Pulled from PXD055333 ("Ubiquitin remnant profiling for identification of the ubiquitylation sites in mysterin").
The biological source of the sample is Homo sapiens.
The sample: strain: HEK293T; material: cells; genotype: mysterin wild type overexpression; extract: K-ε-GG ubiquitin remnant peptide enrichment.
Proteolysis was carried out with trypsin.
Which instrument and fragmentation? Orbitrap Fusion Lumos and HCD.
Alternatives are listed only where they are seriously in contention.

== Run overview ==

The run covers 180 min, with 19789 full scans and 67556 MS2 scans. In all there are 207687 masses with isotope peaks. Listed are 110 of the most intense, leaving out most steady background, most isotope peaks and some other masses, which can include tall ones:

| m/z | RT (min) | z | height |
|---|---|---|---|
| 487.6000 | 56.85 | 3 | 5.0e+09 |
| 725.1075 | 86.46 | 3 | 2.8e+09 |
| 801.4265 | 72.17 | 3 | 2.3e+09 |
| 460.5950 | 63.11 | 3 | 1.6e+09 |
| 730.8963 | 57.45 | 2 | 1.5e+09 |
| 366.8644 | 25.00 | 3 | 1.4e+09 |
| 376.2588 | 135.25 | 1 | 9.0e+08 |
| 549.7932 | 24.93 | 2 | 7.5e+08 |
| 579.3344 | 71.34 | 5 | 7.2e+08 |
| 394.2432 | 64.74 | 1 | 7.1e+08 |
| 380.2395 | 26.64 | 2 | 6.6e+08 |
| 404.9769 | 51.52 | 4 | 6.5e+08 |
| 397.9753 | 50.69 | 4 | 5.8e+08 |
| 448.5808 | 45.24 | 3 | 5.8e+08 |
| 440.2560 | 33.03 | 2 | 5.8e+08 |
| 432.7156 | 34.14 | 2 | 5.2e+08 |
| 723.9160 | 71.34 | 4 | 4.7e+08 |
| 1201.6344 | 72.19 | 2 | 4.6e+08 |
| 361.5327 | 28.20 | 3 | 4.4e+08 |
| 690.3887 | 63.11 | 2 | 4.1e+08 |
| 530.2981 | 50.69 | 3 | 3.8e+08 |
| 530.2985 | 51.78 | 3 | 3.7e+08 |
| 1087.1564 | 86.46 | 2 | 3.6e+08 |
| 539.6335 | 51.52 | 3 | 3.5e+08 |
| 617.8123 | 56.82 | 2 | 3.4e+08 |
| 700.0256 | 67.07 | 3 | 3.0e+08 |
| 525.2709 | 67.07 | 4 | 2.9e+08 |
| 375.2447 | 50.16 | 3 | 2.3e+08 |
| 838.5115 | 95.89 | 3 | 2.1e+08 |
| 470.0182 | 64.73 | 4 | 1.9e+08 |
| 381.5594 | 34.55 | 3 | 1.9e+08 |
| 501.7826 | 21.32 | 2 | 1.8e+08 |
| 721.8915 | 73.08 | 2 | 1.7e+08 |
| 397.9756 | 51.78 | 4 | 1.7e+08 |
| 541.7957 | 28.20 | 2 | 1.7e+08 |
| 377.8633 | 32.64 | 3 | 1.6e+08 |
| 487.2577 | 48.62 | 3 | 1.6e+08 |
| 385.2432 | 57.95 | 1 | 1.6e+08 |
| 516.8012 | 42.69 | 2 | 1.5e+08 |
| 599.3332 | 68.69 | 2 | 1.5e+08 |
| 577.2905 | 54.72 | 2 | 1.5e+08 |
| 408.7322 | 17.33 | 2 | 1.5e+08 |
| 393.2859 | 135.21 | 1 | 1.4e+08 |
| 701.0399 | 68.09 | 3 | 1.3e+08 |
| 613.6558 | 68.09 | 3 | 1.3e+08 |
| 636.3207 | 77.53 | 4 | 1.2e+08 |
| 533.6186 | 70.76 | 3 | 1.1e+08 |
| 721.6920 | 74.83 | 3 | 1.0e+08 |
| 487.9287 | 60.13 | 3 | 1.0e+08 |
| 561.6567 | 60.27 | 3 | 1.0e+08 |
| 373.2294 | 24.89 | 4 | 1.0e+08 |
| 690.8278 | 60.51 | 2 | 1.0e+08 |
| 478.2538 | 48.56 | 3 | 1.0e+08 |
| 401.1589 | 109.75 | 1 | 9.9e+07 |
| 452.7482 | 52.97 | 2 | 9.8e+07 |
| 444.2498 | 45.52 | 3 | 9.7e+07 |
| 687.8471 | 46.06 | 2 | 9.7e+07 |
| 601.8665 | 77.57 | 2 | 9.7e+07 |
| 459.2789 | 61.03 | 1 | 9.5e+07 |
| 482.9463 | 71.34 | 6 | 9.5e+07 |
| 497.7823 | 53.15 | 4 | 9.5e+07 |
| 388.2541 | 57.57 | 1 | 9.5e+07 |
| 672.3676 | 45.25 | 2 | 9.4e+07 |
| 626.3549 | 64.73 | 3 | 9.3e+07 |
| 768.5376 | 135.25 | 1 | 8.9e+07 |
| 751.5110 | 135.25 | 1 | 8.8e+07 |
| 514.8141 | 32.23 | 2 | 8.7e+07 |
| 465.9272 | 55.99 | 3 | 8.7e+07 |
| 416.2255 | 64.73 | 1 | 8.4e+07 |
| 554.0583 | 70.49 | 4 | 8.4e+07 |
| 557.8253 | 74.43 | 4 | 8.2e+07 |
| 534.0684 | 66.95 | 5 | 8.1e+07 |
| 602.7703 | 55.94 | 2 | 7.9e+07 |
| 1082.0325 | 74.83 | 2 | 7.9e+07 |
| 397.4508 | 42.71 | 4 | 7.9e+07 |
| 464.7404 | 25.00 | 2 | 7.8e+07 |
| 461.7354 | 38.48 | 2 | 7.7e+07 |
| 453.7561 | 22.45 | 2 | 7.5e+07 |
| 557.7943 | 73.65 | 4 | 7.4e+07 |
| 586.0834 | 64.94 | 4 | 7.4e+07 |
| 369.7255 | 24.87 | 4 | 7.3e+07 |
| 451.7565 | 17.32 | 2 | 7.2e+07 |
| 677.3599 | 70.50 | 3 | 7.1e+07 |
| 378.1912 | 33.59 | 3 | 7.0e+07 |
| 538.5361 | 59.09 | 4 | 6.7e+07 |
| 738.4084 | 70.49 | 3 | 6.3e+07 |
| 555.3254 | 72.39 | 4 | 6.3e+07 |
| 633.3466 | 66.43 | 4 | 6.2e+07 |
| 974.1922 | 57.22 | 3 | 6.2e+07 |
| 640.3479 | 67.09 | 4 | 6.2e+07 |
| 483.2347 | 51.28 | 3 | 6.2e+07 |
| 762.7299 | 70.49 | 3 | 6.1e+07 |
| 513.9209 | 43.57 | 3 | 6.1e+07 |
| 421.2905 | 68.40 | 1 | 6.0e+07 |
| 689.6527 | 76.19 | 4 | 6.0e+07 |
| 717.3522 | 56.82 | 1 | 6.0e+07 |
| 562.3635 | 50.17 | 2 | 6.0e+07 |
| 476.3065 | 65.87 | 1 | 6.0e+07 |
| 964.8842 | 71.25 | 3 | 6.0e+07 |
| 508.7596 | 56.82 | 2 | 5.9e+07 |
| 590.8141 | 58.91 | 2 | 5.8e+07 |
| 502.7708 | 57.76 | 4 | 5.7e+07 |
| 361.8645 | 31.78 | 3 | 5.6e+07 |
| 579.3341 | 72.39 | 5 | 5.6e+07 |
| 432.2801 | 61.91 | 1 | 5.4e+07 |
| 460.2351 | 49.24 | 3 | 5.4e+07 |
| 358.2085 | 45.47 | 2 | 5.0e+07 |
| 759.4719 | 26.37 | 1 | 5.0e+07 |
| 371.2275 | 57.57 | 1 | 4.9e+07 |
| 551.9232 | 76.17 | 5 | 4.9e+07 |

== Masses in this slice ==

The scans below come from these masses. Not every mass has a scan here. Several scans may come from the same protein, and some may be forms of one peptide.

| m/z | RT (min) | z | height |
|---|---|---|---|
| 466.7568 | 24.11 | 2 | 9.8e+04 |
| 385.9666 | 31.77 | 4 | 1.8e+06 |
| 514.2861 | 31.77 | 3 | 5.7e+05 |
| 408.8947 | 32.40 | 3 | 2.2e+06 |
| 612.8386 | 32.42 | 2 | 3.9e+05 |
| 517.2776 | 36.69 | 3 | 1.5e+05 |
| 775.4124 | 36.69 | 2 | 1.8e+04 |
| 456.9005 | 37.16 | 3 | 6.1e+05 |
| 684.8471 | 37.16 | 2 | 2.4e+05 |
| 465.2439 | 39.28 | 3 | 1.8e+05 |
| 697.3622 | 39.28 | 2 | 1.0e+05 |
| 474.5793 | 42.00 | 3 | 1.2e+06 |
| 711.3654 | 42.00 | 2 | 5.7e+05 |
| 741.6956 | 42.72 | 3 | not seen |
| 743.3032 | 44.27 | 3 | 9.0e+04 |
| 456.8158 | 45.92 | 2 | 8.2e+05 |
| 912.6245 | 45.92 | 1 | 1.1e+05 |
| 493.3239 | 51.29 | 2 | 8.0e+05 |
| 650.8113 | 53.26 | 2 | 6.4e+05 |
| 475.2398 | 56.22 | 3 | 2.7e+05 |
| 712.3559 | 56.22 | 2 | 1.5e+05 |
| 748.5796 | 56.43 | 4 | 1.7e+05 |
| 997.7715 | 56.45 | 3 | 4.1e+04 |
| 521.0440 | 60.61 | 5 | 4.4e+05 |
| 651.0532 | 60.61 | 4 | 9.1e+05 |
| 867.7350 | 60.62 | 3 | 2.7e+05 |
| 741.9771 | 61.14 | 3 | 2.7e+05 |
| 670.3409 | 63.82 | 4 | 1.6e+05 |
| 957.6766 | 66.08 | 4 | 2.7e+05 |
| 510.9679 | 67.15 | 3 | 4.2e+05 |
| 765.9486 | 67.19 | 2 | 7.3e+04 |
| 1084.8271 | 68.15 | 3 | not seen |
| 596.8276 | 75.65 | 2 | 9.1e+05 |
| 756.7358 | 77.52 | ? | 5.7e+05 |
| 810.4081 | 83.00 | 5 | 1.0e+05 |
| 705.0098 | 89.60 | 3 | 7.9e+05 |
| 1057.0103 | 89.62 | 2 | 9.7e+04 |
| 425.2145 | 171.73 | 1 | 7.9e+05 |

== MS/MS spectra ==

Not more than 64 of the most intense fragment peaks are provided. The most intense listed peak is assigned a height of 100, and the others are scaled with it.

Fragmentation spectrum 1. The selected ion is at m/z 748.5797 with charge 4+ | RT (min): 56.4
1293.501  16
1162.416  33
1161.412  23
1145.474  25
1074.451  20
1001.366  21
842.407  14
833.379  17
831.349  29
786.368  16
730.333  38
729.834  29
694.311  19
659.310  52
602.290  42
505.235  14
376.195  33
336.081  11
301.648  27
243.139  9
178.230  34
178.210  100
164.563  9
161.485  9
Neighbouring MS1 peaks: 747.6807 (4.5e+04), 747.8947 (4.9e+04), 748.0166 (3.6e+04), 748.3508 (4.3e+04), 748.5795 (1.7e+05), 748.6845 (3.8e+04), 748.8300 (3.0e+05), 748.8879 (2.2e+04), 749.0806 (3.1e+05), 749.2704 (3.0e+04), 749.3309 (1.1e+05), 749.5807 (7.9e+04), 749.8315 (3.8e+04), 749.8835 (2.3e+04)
Best candidate: EYQC[+57.0215]HVDSC[+57.0215]LQLAK[+114.0429]ADQGDGPEGSGR
Certainty: probable
Other possibilities: none found
Source protein: BRCA1-A complex subunit RAP80 (UIMC1, Q96RL1)
Peak annotations:
mz,ion
376.20,y4
505.24,y5
602.29,y6
301.65,y6(2+)
659.31,y7
831.35,y9
1074.45,y11
1145.47,y12
694.31,y13(2+)
729.83,y14(2+)
786.37,y15(2+)
1001.37,b8-18
1161.41,b9-18
730.33,y14(2+)+i

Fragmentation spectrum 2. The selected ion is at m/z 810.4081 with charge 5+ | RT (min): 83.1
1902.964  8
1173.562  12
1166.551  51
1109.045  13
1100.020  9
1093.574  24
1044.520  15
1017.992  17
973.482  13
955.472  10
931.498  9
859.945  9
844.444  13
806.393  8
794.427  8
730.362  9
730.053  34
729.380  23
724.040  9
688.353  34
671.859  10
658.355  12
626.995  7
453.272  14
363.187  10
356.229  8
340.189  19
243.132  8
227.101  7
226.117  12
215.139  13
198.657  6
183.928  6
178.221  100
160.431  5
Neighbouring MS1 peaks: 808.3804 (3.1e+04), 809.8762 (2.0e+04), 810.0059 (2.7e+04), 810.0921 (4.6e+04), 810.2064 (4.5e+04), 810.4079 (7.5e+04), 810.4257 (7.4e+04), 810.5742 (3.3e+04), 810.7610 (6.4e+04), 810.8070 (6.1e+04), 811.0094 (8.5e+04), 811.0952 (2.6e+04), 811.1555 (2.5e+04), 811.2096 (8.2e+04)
Best candidate: no peptide assigned

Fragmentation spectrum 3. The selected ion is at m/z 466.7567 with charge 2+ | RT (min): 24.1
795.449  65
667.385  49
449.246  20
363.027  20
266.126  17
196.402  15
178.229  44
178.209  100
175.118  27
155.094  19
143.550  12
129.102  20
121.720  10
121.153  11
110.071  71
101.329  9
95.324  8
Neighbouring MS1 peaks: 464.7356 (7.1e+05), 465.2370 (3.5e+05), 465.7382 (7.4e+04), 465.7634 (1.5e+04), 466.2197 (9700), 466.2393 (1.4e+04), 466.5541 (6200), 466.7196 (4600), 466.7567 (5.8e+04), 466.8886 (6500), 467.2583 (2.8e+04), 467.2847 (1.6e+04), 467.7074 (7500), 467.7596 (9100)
Best candidate: HQEHILR
Certainty: uncertain
Other possibilities: none found
Source protein: Transcription intermediary factor 1-beta (TRIM28, Q13263), if the peptide is right
Peak annotations:
mz,ion
175.12,y1
667.39,y5
795.45,y6
266.13,b2
110.07,imm H

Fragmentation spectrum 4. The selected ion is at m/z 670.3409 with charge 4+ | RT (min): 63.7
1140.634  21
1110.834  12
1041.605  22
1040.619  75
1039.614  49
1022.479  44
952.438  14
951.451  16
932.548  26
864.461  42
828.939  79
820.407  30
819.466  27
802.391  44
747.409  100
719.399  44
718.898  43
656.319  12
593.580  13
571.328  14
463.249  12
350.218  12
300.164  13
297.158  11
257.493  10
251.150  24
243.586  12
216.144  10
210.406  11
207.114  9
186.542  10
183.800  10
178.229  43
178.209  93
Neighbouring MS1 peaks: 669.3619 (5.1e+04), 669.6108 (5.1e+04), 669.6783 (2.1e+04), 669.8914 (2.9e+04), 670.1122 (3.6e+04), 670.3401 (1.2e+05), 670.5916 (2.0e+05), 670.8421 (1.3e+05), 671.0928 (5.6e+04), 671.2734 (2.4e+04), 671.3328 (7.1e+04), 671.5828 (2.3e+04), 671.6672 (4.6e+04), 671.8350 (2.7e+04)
Best candidate: IHVYGYSMAYGPAQHAISTEK[+114.0429]IK
Certainty: favoured
Other possibilities: IHVYGYSMAYGPAQHAISTEKIK[+114.0429] [outside chance]
Source protein: 14 kDa phosphohistidine phosphatase (PHPT1, Q9NRX4)
Peak annotations for the leading candidate:
mz,ion
819.47,y6
932.55,y7
1140.63,y9
718.90,y12(2+)
747.41,y13(2+)
828.94,y14(2+)
864.46,y15(2+)
251.15,b2
350.22,b3
820.41,b7
951.45,b8
1022.48,b9
802.39,b7-18
297.16,internal PAQ
719.40,y12(2+)+i

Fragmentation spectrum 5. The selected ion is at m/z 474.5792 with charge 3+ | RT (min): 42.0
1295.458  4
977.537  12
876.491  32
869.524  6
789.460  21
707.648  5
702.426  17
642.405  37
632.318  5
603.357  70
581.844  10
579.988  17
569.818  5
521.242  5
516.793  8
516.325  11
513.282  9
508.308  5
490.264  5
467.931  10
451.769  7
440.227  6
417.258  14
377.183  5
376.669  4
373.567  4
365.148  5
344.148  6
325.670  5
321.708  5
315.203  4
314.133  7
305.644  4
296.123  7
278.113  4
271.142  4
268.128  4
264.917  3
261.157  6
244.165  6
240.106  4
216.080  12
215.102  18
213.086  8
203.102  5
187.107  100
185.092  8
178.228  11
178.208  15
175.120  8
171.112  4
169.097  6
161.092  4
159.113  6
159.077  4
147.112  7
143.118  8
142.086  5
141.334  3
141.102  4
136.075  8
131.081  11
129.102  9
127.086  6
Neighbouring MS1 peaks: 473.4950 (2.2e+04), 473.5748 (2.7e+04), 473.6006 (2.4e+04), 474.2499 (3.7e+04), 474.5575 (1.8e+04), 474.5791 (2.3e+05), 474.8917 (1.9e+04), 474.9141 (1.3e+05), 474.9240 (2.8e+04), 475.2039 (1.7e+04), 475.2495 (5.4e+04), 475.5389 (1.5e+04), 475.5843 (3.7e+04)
Best candidate: DVETTSSVSVK[+114.0429]R
Certainty: secure
Other possibilities: none found
Source protein: BRCA1-A complex subunit RAP80 (UIMC1, Q96RL1)
Peak annotations:
mz,ion
175.12,y1
417.26,y2
516.33,y3
603.36,y4
702.43,y5
789.46,y6
876.49,y7
977.54,y8
215.10,b2
344.15,b3
187.11,a2
185.09,internal TT-18
203.10,internal TT

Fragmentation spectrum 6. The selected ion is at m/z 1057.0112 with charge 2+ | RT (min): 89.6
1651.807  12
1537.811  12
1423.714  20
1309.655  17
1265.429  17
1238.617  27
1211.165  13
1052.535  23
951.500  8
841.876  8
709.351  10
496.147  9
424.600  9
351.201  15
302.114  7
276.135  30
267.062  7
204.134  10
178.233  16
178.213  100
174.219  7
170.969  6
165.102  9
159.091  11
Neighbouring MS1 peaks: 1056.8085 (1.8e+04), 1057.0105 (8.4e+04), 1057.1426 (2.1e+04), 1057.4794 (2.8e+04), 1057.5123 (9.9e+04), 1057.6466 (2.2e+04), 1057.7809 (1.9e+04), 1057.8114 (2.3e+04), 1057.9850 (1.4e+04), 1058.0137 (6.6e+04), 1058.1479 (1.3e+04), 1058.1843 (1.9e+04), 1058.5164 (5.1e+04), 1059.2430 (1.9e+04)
Best candidate: FQWDLNAWTK[+114.0429]SAEAFGK
Certainty: secure
Other possibilities: none found
Source protein: Transcription intermediary factor 1-beta (TRIM28, Q13263)
Peak annotations:
mz,ion
204.13,y2
351.20,y3
709.35,y7
951.50,y8
1052.54,y9
1238.62,y10
1309.66,y11
1423.71,y12
1651.81,y14
276.14,b2
302.11,internal WD
159.09,imm W

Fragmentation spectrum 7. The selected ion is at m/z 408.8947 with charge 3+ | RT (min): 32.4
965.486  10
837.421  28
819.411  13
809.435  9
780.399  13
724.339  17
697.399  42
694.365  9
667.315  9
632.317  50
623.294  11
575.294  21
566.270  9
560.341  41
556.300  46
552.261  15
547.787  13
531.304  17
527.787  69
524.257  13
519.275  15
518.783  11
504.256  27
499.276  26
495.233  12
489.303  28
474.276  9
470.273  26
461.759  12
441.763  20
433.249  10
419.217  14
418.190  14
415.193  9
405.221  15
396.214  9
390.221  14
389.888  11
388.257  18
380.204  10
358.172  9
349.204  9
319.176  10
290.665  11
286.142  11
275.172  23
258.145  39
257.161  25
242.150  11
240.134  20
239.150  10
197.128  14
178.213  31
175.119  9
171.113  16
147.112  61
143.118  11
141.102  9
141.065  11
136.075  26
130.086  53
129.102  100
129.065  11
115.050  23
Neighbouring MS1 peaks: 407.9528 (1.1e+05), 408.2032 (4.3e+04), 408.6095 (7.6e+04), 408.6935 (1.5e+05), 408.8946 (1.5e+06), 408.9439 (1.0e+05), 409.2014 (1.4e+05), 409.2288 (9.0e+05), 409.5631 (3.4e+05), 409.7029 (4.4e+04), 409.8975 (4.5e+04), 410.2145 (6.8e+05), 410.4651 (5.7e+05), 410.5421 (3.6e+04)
Best candidate: LGDK[+114.0429]HATLQK
Certainty: secure
Other possibilities: none found
Source protein: Transcription intermediary factor 1-beta (TRIM28, Q13263)
Peak annotations:
mz,ion
147.11,y1
275.17,y2
388.26,y3
489.30,y4
560.34,y5
697.40,y6
349.20,y6(2+)
470.27,y7(2+)
527.79,y8(2+)
556.30,y9(2+)
171.11,b2
286.14,b3
837.42,b7
419.22,b7(2+)
129.10,y1-18
130.09,y1-17
257.16,y2-18
461.76,y7-17(2+)
518.78,y8-18(2+)
519.28,y8-17(2+)
547.79,y9-17(2+)
819.41,b7-18
143.12,a2
258.15,a3
242.15,internal LQ
358.17,internal DK[+114.0429]
380.20,internal K[+114.0429]H
415.19,internal GDK[+114.0429]
495.23,internal DK[+114.0429]H
566.27,internal DK[+114.0429]HA

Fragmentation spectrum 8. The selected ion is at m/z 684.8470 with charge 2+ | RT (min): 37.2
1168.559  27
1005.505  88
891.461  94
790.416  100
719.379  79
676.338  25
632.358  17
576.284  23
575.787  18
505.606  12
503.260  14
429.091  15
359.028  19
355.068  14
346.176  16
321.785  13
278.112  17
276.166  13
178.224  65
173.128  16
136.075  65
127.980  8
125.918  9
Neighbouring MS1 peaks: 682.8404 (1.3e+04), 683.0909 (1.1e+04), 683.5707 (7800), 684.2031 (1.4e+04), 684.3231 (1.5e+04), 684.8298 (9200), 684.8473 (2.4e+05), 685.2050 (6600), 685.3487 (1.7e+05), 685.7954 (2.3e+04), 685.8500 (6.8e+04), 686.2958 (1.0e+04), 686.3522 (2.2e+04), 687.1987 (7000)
Best candidate: LSYNTASNK[+114.0429]TR
Certainty: secure
Other possibilities: none found
Source protein: Large ribosomal subunit protein eL34 (RPL34, P49207)
Peak annotations:
mz,ion
276.17,y2
719.38,y5
790.42,y6
891.46,y7
1005.51,y8
503.26,y8(2+)
1168.56,y9
575.79,y9-18(2+)
576.28,y9-17(2+)
346.18,b3-18
173.13,a2
676.34,precursor-17(2+)
278.11,internal YN
136.08,imm Y

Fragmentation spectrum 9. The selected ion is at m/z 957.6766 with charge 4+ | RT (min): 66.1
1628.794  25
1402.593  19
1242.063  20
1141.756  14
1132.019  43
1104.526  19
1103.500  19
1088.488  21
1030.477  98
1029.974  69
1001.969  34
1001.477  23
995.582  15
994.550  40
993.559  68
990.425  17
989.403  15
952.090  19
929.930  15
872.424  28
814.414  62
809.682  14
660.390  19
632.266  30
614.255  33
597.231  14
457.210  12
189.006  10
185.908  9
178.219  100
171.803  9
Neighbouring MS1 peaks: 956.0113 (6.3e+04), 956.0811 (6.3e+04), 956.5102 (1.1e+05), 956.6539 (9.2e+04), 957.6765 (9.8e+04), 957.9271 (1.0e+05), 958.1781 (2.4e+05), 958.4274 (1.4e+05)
Best candidate: QGSGSSQPMEVQEGYGFGSGDDPYSSAEPHVSGVK[+114.0429]R
Certainty: probable
Other possibilities: none found
Source protein: Transcription intermediary factor 1-beta (TRIM28, Q13263)
Peak annotations:
mz,ion
660.39,y5
993.56,y8
814.41,y14(2+)
1001.48,y18(2+)
1029.97,y19(2+)
1103.50,y20(2+)
1132.02,y21(2+)
1242.06,y23(2+)
632.27,b7
989.40,b10
1088.49,b11
1402.59,b14
614.26,b7-18
457.21,internal PMEV
1030.48,y19(2+)+i

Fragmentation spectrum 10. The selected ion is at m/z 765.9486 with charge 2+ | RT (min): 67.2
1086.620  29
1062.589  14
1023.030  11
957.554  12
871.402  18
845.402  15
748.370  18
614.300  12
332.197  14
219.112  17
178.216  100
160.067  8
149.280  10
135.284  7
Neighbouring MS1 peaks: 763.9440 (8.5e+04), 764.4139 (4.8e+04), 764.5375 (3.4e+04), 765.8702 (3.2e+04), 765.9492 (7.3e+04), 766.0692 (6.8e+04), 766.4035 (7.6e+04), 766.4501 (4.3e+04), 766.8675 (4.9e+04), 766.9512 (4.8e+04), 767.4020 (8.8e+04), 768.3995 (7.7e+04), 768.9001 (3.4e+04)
Best candidate: AFLIEEQK[+114.0429]IVVK
Certainty: favoured
Other possibilities: AFLIEEQKIVVK[+114.0429] [outside chance]
Source protein: Large ribosomal subunit protein eL34 (RPL34, P49207)
Peak annotations for the leading candidate:
mz,ion
957.55,y7
1086.62,y8
219.11,b2
332.20,b3

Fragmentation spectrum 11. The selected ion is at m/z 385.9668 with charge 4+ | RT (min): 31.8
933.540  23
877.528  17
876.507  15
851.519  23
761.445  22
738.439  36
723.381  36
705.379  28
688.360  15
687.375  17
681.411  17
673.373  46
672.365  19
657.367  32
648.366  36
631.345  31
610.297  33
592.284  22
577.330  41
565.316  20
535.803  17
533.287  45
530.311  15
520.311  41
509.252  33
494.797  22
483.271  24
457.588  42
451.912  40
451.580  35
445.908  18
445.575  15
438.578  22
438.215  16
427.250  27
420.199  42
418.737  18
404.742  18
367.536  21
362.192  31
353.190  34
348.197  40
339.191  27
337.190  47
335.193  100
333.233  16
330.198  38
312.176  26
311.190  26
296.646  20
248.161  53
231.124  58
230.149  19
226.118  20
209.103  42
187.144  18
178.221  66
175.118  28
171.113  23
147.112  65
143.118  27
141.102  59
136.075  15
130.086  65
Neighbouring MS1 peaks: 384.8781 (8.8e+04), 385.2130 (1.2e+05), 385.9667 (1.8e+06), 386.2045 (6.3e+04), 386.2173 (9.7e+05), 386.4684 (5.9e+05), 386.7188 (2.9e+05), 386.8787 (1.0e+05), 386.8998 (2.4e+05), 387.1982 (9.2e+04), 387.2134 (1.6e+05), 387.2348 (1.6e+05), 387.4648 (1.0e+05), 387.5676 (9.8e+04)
Best candidate: LGDKHATLQK[+114.0429]STK
Certainty: secure
Other possibilities: none found
Source protein: Transcription intermediary factor 1-beta (TRIM28, Q13263)
Peak annotations:
mz,ion
147.11,y1
248.16,y2
335.19,y3
577.33,y4
705.38,y5
457.59,y11(3+)
171.11,b2
723.38,b7
362.19,b7(2+)
418.74,b8(2+)
130.09,y1-17
230.15,y2-18
687.38,y5-18
688.36,y5-17
533.29,b5-18
353.19,b7-18(2+)
143.12,a2

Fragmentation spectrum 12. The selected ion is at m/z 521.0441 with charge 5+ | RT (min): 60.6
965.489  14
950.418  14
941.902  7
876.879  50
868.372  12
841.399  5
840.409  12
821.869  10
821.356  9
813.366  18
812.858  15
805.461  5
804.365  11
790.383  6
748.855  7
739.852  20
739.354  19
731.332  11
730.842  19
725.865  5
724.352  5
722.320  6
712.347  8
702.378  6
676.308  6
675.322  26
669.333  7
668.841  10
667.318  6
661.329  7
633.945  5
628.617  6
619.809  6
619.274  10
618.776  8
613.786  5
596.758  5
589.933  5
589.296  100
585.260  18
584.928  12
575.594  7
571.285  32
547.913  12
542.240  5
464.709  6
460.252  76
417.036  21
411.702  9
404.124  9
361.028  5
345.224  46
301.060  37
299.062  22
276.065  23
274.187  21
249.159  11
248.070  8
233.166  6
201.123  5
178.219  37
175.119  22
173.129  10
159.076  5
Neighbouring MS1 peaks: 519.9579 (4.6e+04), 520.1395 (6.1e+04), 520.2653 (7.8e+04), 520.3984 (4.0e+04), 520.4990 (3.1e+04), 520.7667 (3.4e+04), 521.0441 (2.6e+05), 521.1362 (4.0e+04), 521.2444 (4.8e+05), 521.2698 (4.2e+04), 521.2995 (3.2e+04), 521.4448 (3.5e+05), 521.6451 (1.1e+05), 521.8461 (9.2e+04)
Best candidate: DC[+57.0215]QLNAHK[+114.0429]DHQYQFLEDAVR
Certainty: secure
Other possibilities: none found
Source protein: Transcription intermediary factor 1-beta (TRIM28, Q13263)
Peak annotations:
mz,ion
175.12,y1
274.19,y2
345.22,y3
460.25,y4
589.30,y5
702.38,y6
276.07,b2
404.12,b3
812.86,b12(2+)
542.24,b12(3+)
876.88,b13(2+)
584.93,b13(3+)
950.42,b14(2+)
633.95,b14(3+)
571.29,y5-18
722.32,b11-18(2+)
868.37,b13-17(2+)
941.90,b14-17(2+)
248.07,a2
585.26,b13(3+)+i
813.37,b12(2+)+i

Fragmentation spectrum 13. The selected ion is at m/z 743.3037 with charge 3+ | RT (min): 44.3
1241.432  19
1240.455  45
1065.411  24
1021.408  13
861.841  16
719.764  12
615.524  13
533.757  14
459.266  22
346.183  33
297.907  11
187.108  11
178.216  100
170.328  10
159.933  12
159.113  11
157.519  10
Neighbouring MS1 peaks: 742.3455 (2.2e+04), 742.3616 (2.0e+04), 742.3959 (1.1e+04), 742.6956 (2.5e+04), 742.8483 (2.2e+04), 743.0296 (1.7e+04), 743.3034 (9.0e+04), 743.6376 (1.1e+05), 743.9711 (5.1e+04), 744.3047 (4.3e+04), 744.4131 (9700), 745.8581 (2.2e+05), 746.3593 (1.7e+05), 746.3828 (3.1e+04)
Best candidate: VSGDMQK[+114.0429]QGC[+57.0215]DC[+57.0215]EC[+57.0215]LGGGR
Certainty: uncertain
Other possibilities: none found
Source protein: 14 kDa phosphohistidine phosphatase (PHPT1, Q9NRX4), if the peptide is right
Peak annotations:
mz,ion
346.18,y4
459.27,y5
1240.46,y11
1021.41,y17(2+)
187.11,b2
159.11,a2

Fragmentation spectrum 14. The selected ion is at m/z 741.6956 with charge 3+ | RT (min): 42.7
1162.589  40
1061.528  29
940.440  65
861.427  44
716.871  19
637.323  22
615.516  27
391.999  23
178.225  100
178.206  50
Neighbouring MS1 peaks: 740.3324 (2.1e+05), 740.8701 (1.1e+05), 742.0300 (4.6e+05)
Best candidate: TK[+114.0429]SDSGTAAQTSLDIDKNEK
Certainty: probable
Other possibilities: none found
Source protein: BRCA1-A complex subunit RAP80 (UIMC1, Q96RL1)
Peak annotations:
mz,ion
861.43,y7
1061.53,y9
1162.59,y10
716.87,y13(2+)
940.44,y18(2+)
637.32,y11-17(2+)

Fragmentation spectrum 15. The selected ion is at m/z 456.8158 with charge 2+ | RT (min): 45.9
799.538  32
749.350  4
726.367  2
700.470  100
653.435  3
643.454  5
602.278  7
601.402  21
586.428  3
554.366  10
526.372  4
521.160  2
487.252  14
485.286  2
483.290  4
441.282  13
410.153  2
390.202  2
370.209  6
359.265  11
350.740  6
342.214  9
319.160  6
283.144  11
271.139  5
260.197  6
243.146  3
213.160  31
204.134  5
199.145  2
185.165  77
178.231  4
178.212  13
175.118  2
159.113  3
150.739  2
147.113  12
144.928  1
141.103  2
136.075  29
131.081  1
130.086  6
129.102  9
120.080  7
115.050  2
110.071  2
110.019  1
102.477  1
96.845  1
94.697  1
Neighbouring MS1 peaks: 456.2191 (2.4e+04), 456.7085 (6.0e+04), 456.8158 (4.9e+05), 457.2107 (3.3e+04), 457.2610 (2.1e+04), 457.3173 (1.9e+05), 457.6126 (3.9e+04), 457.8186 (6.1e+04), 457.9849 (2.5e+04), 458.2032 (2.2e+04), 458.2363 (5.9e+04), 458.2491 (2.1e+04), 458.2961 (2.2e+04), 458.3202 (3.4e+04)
Best candidate: IVVK[+114.0429]VLK
Certainty: probable
Other possibilities: none found
Source protein: Large ribosomal subunit protein eL34 (RPL34, P49207) (or a close relative)
Peak annotations:
mz,ion
147.11,y1
260.20,y2
359.27,y3
601.40,y4
700.47,y5
350.74,y5(2+)
799.54,y6
213.16,b2
554.37,b4
653.44,b5
129.10,y1-18
130.09,y1-17
185.17,a2
526.37,a4
199.15,internal VV
342.21,internal VK[+114.0429]
441.28,internal VVK[+114.0429]

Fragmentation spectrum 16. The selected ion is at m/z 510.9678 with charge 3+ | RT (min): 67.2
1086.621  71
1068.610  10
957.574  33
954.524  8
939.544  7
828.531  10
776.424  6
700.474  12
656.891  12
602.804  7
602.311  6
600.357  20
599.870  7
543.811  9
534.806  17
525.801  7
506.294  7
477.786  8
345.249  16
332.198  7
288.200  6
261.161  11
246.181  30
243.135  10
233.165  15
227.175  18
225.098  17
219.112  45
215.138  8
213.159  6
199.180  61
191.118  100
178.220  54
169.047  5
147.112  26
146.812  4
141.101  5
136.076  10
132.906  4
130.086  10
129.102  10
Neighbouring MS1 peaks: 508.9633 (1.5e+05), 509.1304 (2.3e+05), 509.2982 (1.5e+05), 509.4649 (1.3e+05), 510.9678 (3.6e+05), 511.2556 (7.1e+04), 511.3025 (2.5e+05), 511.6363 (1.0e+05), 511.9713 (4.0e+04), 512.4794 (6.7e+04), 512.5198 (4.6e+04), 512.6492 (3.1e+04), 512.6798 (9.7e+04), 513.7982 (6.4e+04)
Best candidate: AFLIEEQK[+114.0429]IVVK
Certainty: secure
Other possibilities: none found
Source protein: Large ribosomal subunit protein eL34 (RPL34, P49207)
Peak annotations:
mz,ion
147.11,y1
246.18,y2
345.25,y3
700.47,y5
828.53,y6
957.57,y7
1086.62,y8
543.81,y8(2+)
600.36,y9(2+)
656.89,y10(2+)
219.11,b2
332.20,b3
129.10,y1-18
130.09,y1-17
939.54,y7-18
1068.61,y8-18
534.81,y8-18(2+)
191.12,a2
199.18,internal LI-28
213.16,internal IV
215.14,internal IE-28
227.18,internal LI
233.17,internal FL-28
243.14,internal IE
261.16,internal FL

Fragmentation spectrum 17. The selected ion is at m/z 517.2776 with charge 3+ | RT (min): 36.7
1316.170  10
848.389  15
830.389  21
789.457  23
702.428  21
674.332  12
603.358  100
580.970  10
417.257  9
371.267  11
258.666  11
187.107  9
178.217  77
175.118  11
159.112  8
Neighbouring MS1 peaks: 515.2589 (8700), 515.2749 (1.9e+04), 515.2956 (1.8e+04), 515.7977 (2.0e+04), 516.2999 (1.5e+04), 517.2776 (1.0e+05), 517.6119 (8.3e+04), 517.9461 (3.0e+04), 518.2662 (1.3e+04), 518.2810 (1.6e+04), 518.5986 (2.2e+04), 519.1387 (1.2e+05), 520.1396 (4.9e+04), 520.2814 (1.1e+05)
Relative to scan 5, this peptide measures about 128.10 Da heavier. The peaks in common include that scan's y1, y2, y4, y5 and y6.
Best candidate: KDVETTSSVSVK[+114.0429]R
Certainty: secure
Other possibilities: none found
Source protein: BRCA1-A complex subunit RAP80 (UIMC1, Q96RL1)
Peak annotations:
mz,ion
175.12,y1
417.26,y2
258.67,y3(2+)
603.36,y4
702.43,y5
789.46,y6
674.33,b6
848.39,b8
830.39,b8-18
159.11,internal SV-28
187.11,internal SV

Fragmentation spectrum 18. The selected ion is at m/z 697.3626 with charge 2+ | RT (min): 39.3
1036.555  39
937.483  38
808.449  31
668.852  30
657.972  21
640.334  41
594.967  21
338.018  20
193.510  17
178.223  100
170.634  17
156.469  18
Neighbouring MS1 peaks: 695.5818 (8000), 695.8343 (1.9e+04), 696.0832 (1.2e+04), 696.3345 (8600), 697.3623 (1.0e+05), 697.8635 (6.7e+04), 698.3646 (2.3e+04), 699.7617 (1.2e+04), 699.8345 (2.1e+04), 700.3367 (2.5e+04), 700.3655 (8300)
Best candidate: K[+114.0429]DVETTSSVSVK
Certainty: probable
Other possibilities: none found
Source protein: BRCA1-A complex subunit RAP80 (UIMC1, Q96RL1)
Peak annotations:
mz,ion
808.45,y8
937.48,y9
1036.56,y10

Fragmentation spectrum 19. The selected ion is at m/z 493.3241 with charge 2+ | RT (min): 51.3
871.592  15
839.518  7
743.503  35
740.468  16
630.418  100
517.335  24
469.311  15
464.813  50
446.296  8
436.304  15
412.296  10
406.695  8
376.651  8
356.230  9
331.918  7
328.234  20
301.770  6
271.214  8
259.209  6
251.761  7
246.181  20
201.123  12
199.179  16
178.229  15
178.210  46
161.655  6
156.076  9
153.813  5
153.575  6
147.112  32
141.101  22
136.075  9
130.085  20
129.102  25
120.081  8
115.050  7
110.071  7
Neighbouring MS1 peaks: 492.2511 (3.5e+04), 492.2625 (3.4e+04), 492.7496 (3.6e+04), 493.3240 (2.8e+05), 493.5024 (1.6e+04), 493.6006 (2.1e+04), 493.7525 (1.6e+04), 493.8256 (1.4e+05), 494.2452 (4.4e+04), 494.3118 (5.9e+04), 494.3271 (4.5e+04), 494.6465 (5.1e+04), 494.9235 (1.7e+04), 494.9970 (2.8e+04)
Best candidate: K[+114.0429]LLASLVK
Certainty: secure
Other possibilities: none found
Source protein: Transcription intermediary factor 1-beta (TRIM28, Q13263)
Peak annotations:
mz,ion
147.11,y1
246.18,y2
446.30,y4
517.34,y5
630.42,y6
743.50,y7
356.23,b2
469.31,b3
740.47,b6
129.10,y1-18
130.09,y1-17
328.23,a2
201.12,internal SL

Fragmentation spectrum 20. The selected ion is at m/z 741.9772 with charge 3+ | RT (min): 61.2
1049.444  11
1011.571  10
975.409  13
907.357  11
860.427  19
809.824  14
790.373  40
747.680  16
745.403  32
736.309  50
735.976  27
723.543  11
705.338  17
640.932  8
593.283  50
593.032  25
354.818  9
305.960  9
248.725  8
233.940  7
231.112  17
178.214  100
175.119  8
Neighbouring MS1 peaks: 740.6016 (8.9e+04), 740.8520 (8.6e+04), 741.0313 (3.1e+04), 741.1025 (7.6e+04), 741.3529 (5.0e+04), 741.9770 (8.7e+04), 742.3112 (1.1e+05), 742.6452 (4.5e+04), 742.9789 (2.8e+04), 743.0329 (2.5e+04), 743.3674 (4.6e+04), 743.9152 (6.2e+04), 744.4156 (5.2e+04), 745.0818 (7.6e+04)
Best candidate: unknown

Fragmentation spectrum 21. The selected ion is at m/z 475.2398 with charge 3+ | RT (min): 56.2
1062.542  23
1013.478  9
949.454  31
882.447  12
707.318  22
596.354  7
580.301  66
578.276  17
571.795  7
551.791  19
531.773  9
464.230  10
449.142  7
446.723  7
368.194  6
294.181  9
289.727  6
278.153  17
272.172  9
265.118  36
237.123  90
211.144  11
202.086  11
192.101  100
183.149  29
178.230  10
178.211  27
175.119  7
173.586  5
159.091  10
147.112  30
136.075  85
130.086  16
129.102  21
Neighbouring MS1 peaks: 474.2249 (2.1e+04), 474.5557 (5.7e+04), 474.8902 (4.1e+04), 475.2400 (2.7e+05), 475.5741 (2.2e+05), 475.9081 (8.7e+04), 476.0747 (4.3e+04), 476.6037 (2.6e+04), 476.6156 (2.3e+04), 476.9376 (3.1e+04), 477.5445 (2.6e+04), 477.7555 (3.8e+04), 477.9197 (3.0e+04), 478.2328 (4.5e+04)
Best candidate: YTPLK[+114.0429]ENWMK
Certainty: secure
Other possibilities: none found
Source protein: RNA-binding protein PNO1 (PNO1, Q9NRX1)
Peak annotations:
mz,ion
147.11,y1
278.15,y2
464.23,y3
578.28,y4
707.32,y5
949.45,y6
1062.54,y7
531.77,y7(2+)
580.30,y8(2+)
265.12,b2
129.10,y1-18
130.09,y1-17
237.12,a2
183.15,internal PL-28
211.14,internal PL
882.45,internal PLK[+114.0429]ENW
136.08,imm Y
159.09,imm W

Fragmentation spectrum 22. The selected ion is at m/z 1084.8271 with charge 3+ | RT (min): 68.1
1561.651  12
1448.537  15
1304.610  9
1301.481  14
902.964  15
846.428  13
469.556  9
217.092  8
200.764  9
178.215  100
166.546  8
Best candidate: TVYC[+57.0215]NVHK[+114.0429]HEPLVLFC[+57.0215]ESC[+57.0215]DTLTC[+57.0215]R
Certainty: uncertain
Other possibilities: none found
Source protein: Transcription intermediary factor 1-beta (TRIM28, Q13263), if the peptide is right
Peak annotations:
mz,ion
1301.48,y10
1448.54,y11
1561.65,y12
846.43,b13(2+)
902.96,b14(2+)

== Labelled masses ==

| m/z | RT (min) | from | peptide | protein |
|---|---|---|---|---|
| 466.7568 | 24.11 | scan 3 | HQEHILR (uncertain) | TRIM28, if the peptide is right |
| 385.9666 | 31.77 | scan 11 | LGDKHATLQK[+114.0429]STK | TRIM28 |
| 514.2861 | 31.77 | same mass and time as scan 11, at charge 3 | LGDKHATLQK[+114.0429]STK | TRIM28 |
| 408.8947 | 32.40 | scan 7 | LGDK[+114.0429]HATLQK | TRIM28 |
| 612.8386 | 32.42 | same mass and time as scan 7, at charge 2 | LGDK[+114.0429]HATLQK | TRIM28 |
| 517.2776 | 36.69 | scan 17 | KDVETTSSVSVK[+114.0429]R | UIMC1 |
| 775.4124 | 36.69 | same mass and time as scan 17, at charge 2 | KDVETTSSVSVK[+114.0429]R | UIMC1 |
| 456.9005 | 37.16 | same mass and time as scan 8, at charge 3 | LSYNTASNK[+114.0429]TR | RPL34 |
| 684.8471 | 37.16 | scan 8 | LSYNTASNK[+114.0429]TR | RPL34 |
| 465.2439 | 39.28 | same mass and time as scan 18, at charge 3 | K[+114.0429]DVETTSSVSVK | UIMC1 |
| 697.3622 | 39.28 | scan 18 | K[+114.0429]DVETTSSVSVK | UIMC1 |
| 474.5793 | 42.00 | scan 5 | DVETTSSVSVK[+114.0429]R | UIMC1 |
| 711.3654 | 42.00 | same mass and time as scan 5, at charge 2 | DVETTSSVSVK[+114.0429]R | UIMC1 |
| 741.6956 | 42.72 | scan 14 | TK[+114.0429]SDSGTAAQTSLDIDKNEK | UIMC1 |
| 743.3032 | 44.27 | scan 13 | VSGDMQK[+114.0429]QGC[+57.0215]DC[+57.0215]EC[+57.0215]LGGGR (uncertain) | PHPT1, if the peptide is right |
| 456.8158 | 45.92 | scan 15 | IVVK[+114.0429]VLK | RPL34 (or a close relative) |
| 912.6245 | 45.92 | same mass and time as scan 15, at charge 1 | IVVK[+114.0429]VLK | RPL34 (or a close relative) |
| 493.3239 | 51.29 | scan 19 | K[+114.0429]LLASLVK | TRIM28 |
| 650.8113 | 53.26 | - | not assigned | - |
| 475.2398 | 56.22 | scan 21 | YTPLK[+114.0429]ENWMK | PNO1 |
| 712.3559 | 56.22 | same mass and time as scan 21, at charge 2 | YTPLK[+114.0429]ENWMK | PNO1 |
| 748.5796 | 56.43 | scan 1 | EYQC[+57.0215]HVDSC[+57.0215]LQLAK[+114.0429]ADQGDGPEGSGR | UIMC1 |
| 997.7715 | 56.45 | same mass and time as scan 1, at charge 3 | EYQC[+57.0215]HVDSC[+57.0215]LQLAK[+114.0429]ADQGDGPEGSGR | UIMC1 |
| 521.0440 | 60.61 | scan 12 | DC[+57.0215]QLNAHK[+114.0429]DHQYQFLEDAVR | TRIM28 |
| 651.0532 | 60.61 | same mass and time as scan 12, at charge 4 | DC[+57.0215]QLNAHK[+114.0429]DHQYQFLEDAVR | TRIM28 |
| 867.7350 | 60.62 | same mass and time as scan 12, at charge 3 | DC[+57.0215]QLNAHK[+114.0429]DHQYQFLEDAVR | TRIM28 |
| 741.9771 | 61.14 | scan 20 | not assigned | - |
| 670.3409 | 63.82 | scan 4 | IHVYGYSMAYGPAQHAISTEK[+114.0429]IK (site uncertain) | PHPT1 |
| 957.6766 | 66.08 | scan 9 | QGSGSSQPMEVQEGYGFGSGDDPYSSAEPHVSGVK[+114.0429]R | TRIM28 |
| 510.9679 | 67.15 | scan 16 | AFLIEEQK[+114.0429]IVVK | RPL34 |
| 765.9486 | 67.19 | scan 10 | AFLIEEQK[+114.0429]IVVK (site uncertain) | RPL34 |
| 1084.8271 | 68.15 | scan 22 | TVYC[+57.0215]NVHK[+114.0429]HEPLVLFC[+57.0215]ESC[+57.0215]DTLTC[+57.0215]R (uncertain) | TRIM28, if the peptide is right |
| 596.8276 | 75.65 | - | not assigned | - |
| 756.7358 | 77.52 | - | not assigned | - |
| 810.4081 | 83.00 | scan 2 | not assigned | - |
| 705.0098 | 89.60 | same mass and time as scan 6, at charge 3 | FQWDLNAWTK[+114.0429]SAEAFGK | TRIM28 |
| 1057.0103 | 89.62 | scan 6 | FQWDLNAWTK[+114.0429]SAEAFGK | TRIM28 |
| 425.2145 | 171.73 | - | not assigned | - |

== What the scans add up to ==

- Scans 1, 5, 14, 17 and 18: 5 peptides of BRCA1-A complex subunit RAP80 (UIMC1, Q96RL1). These scans cover residues 20-32, 543-562 and 574-599 of its 719 residues.
- Scans 6, 7, 9, 11, 12 and 19: 6 peptides of Transcription intermediary factor 1-beta (TRIM28, Q13263). These scans cover residues 231-250, 254-261, 263-275, 391-407 and 435-470 of its 835 residues. Scans 3 and 22 may belong here too.
- Scans 8, 10, 15 and 16: 3 peptides of Large ribosomal subunit protein eL34 (RPL34, P49207). These scans cover residues 11-21 and 94-108 of its 117 residues. 1 of the peptides could also come from a close relative.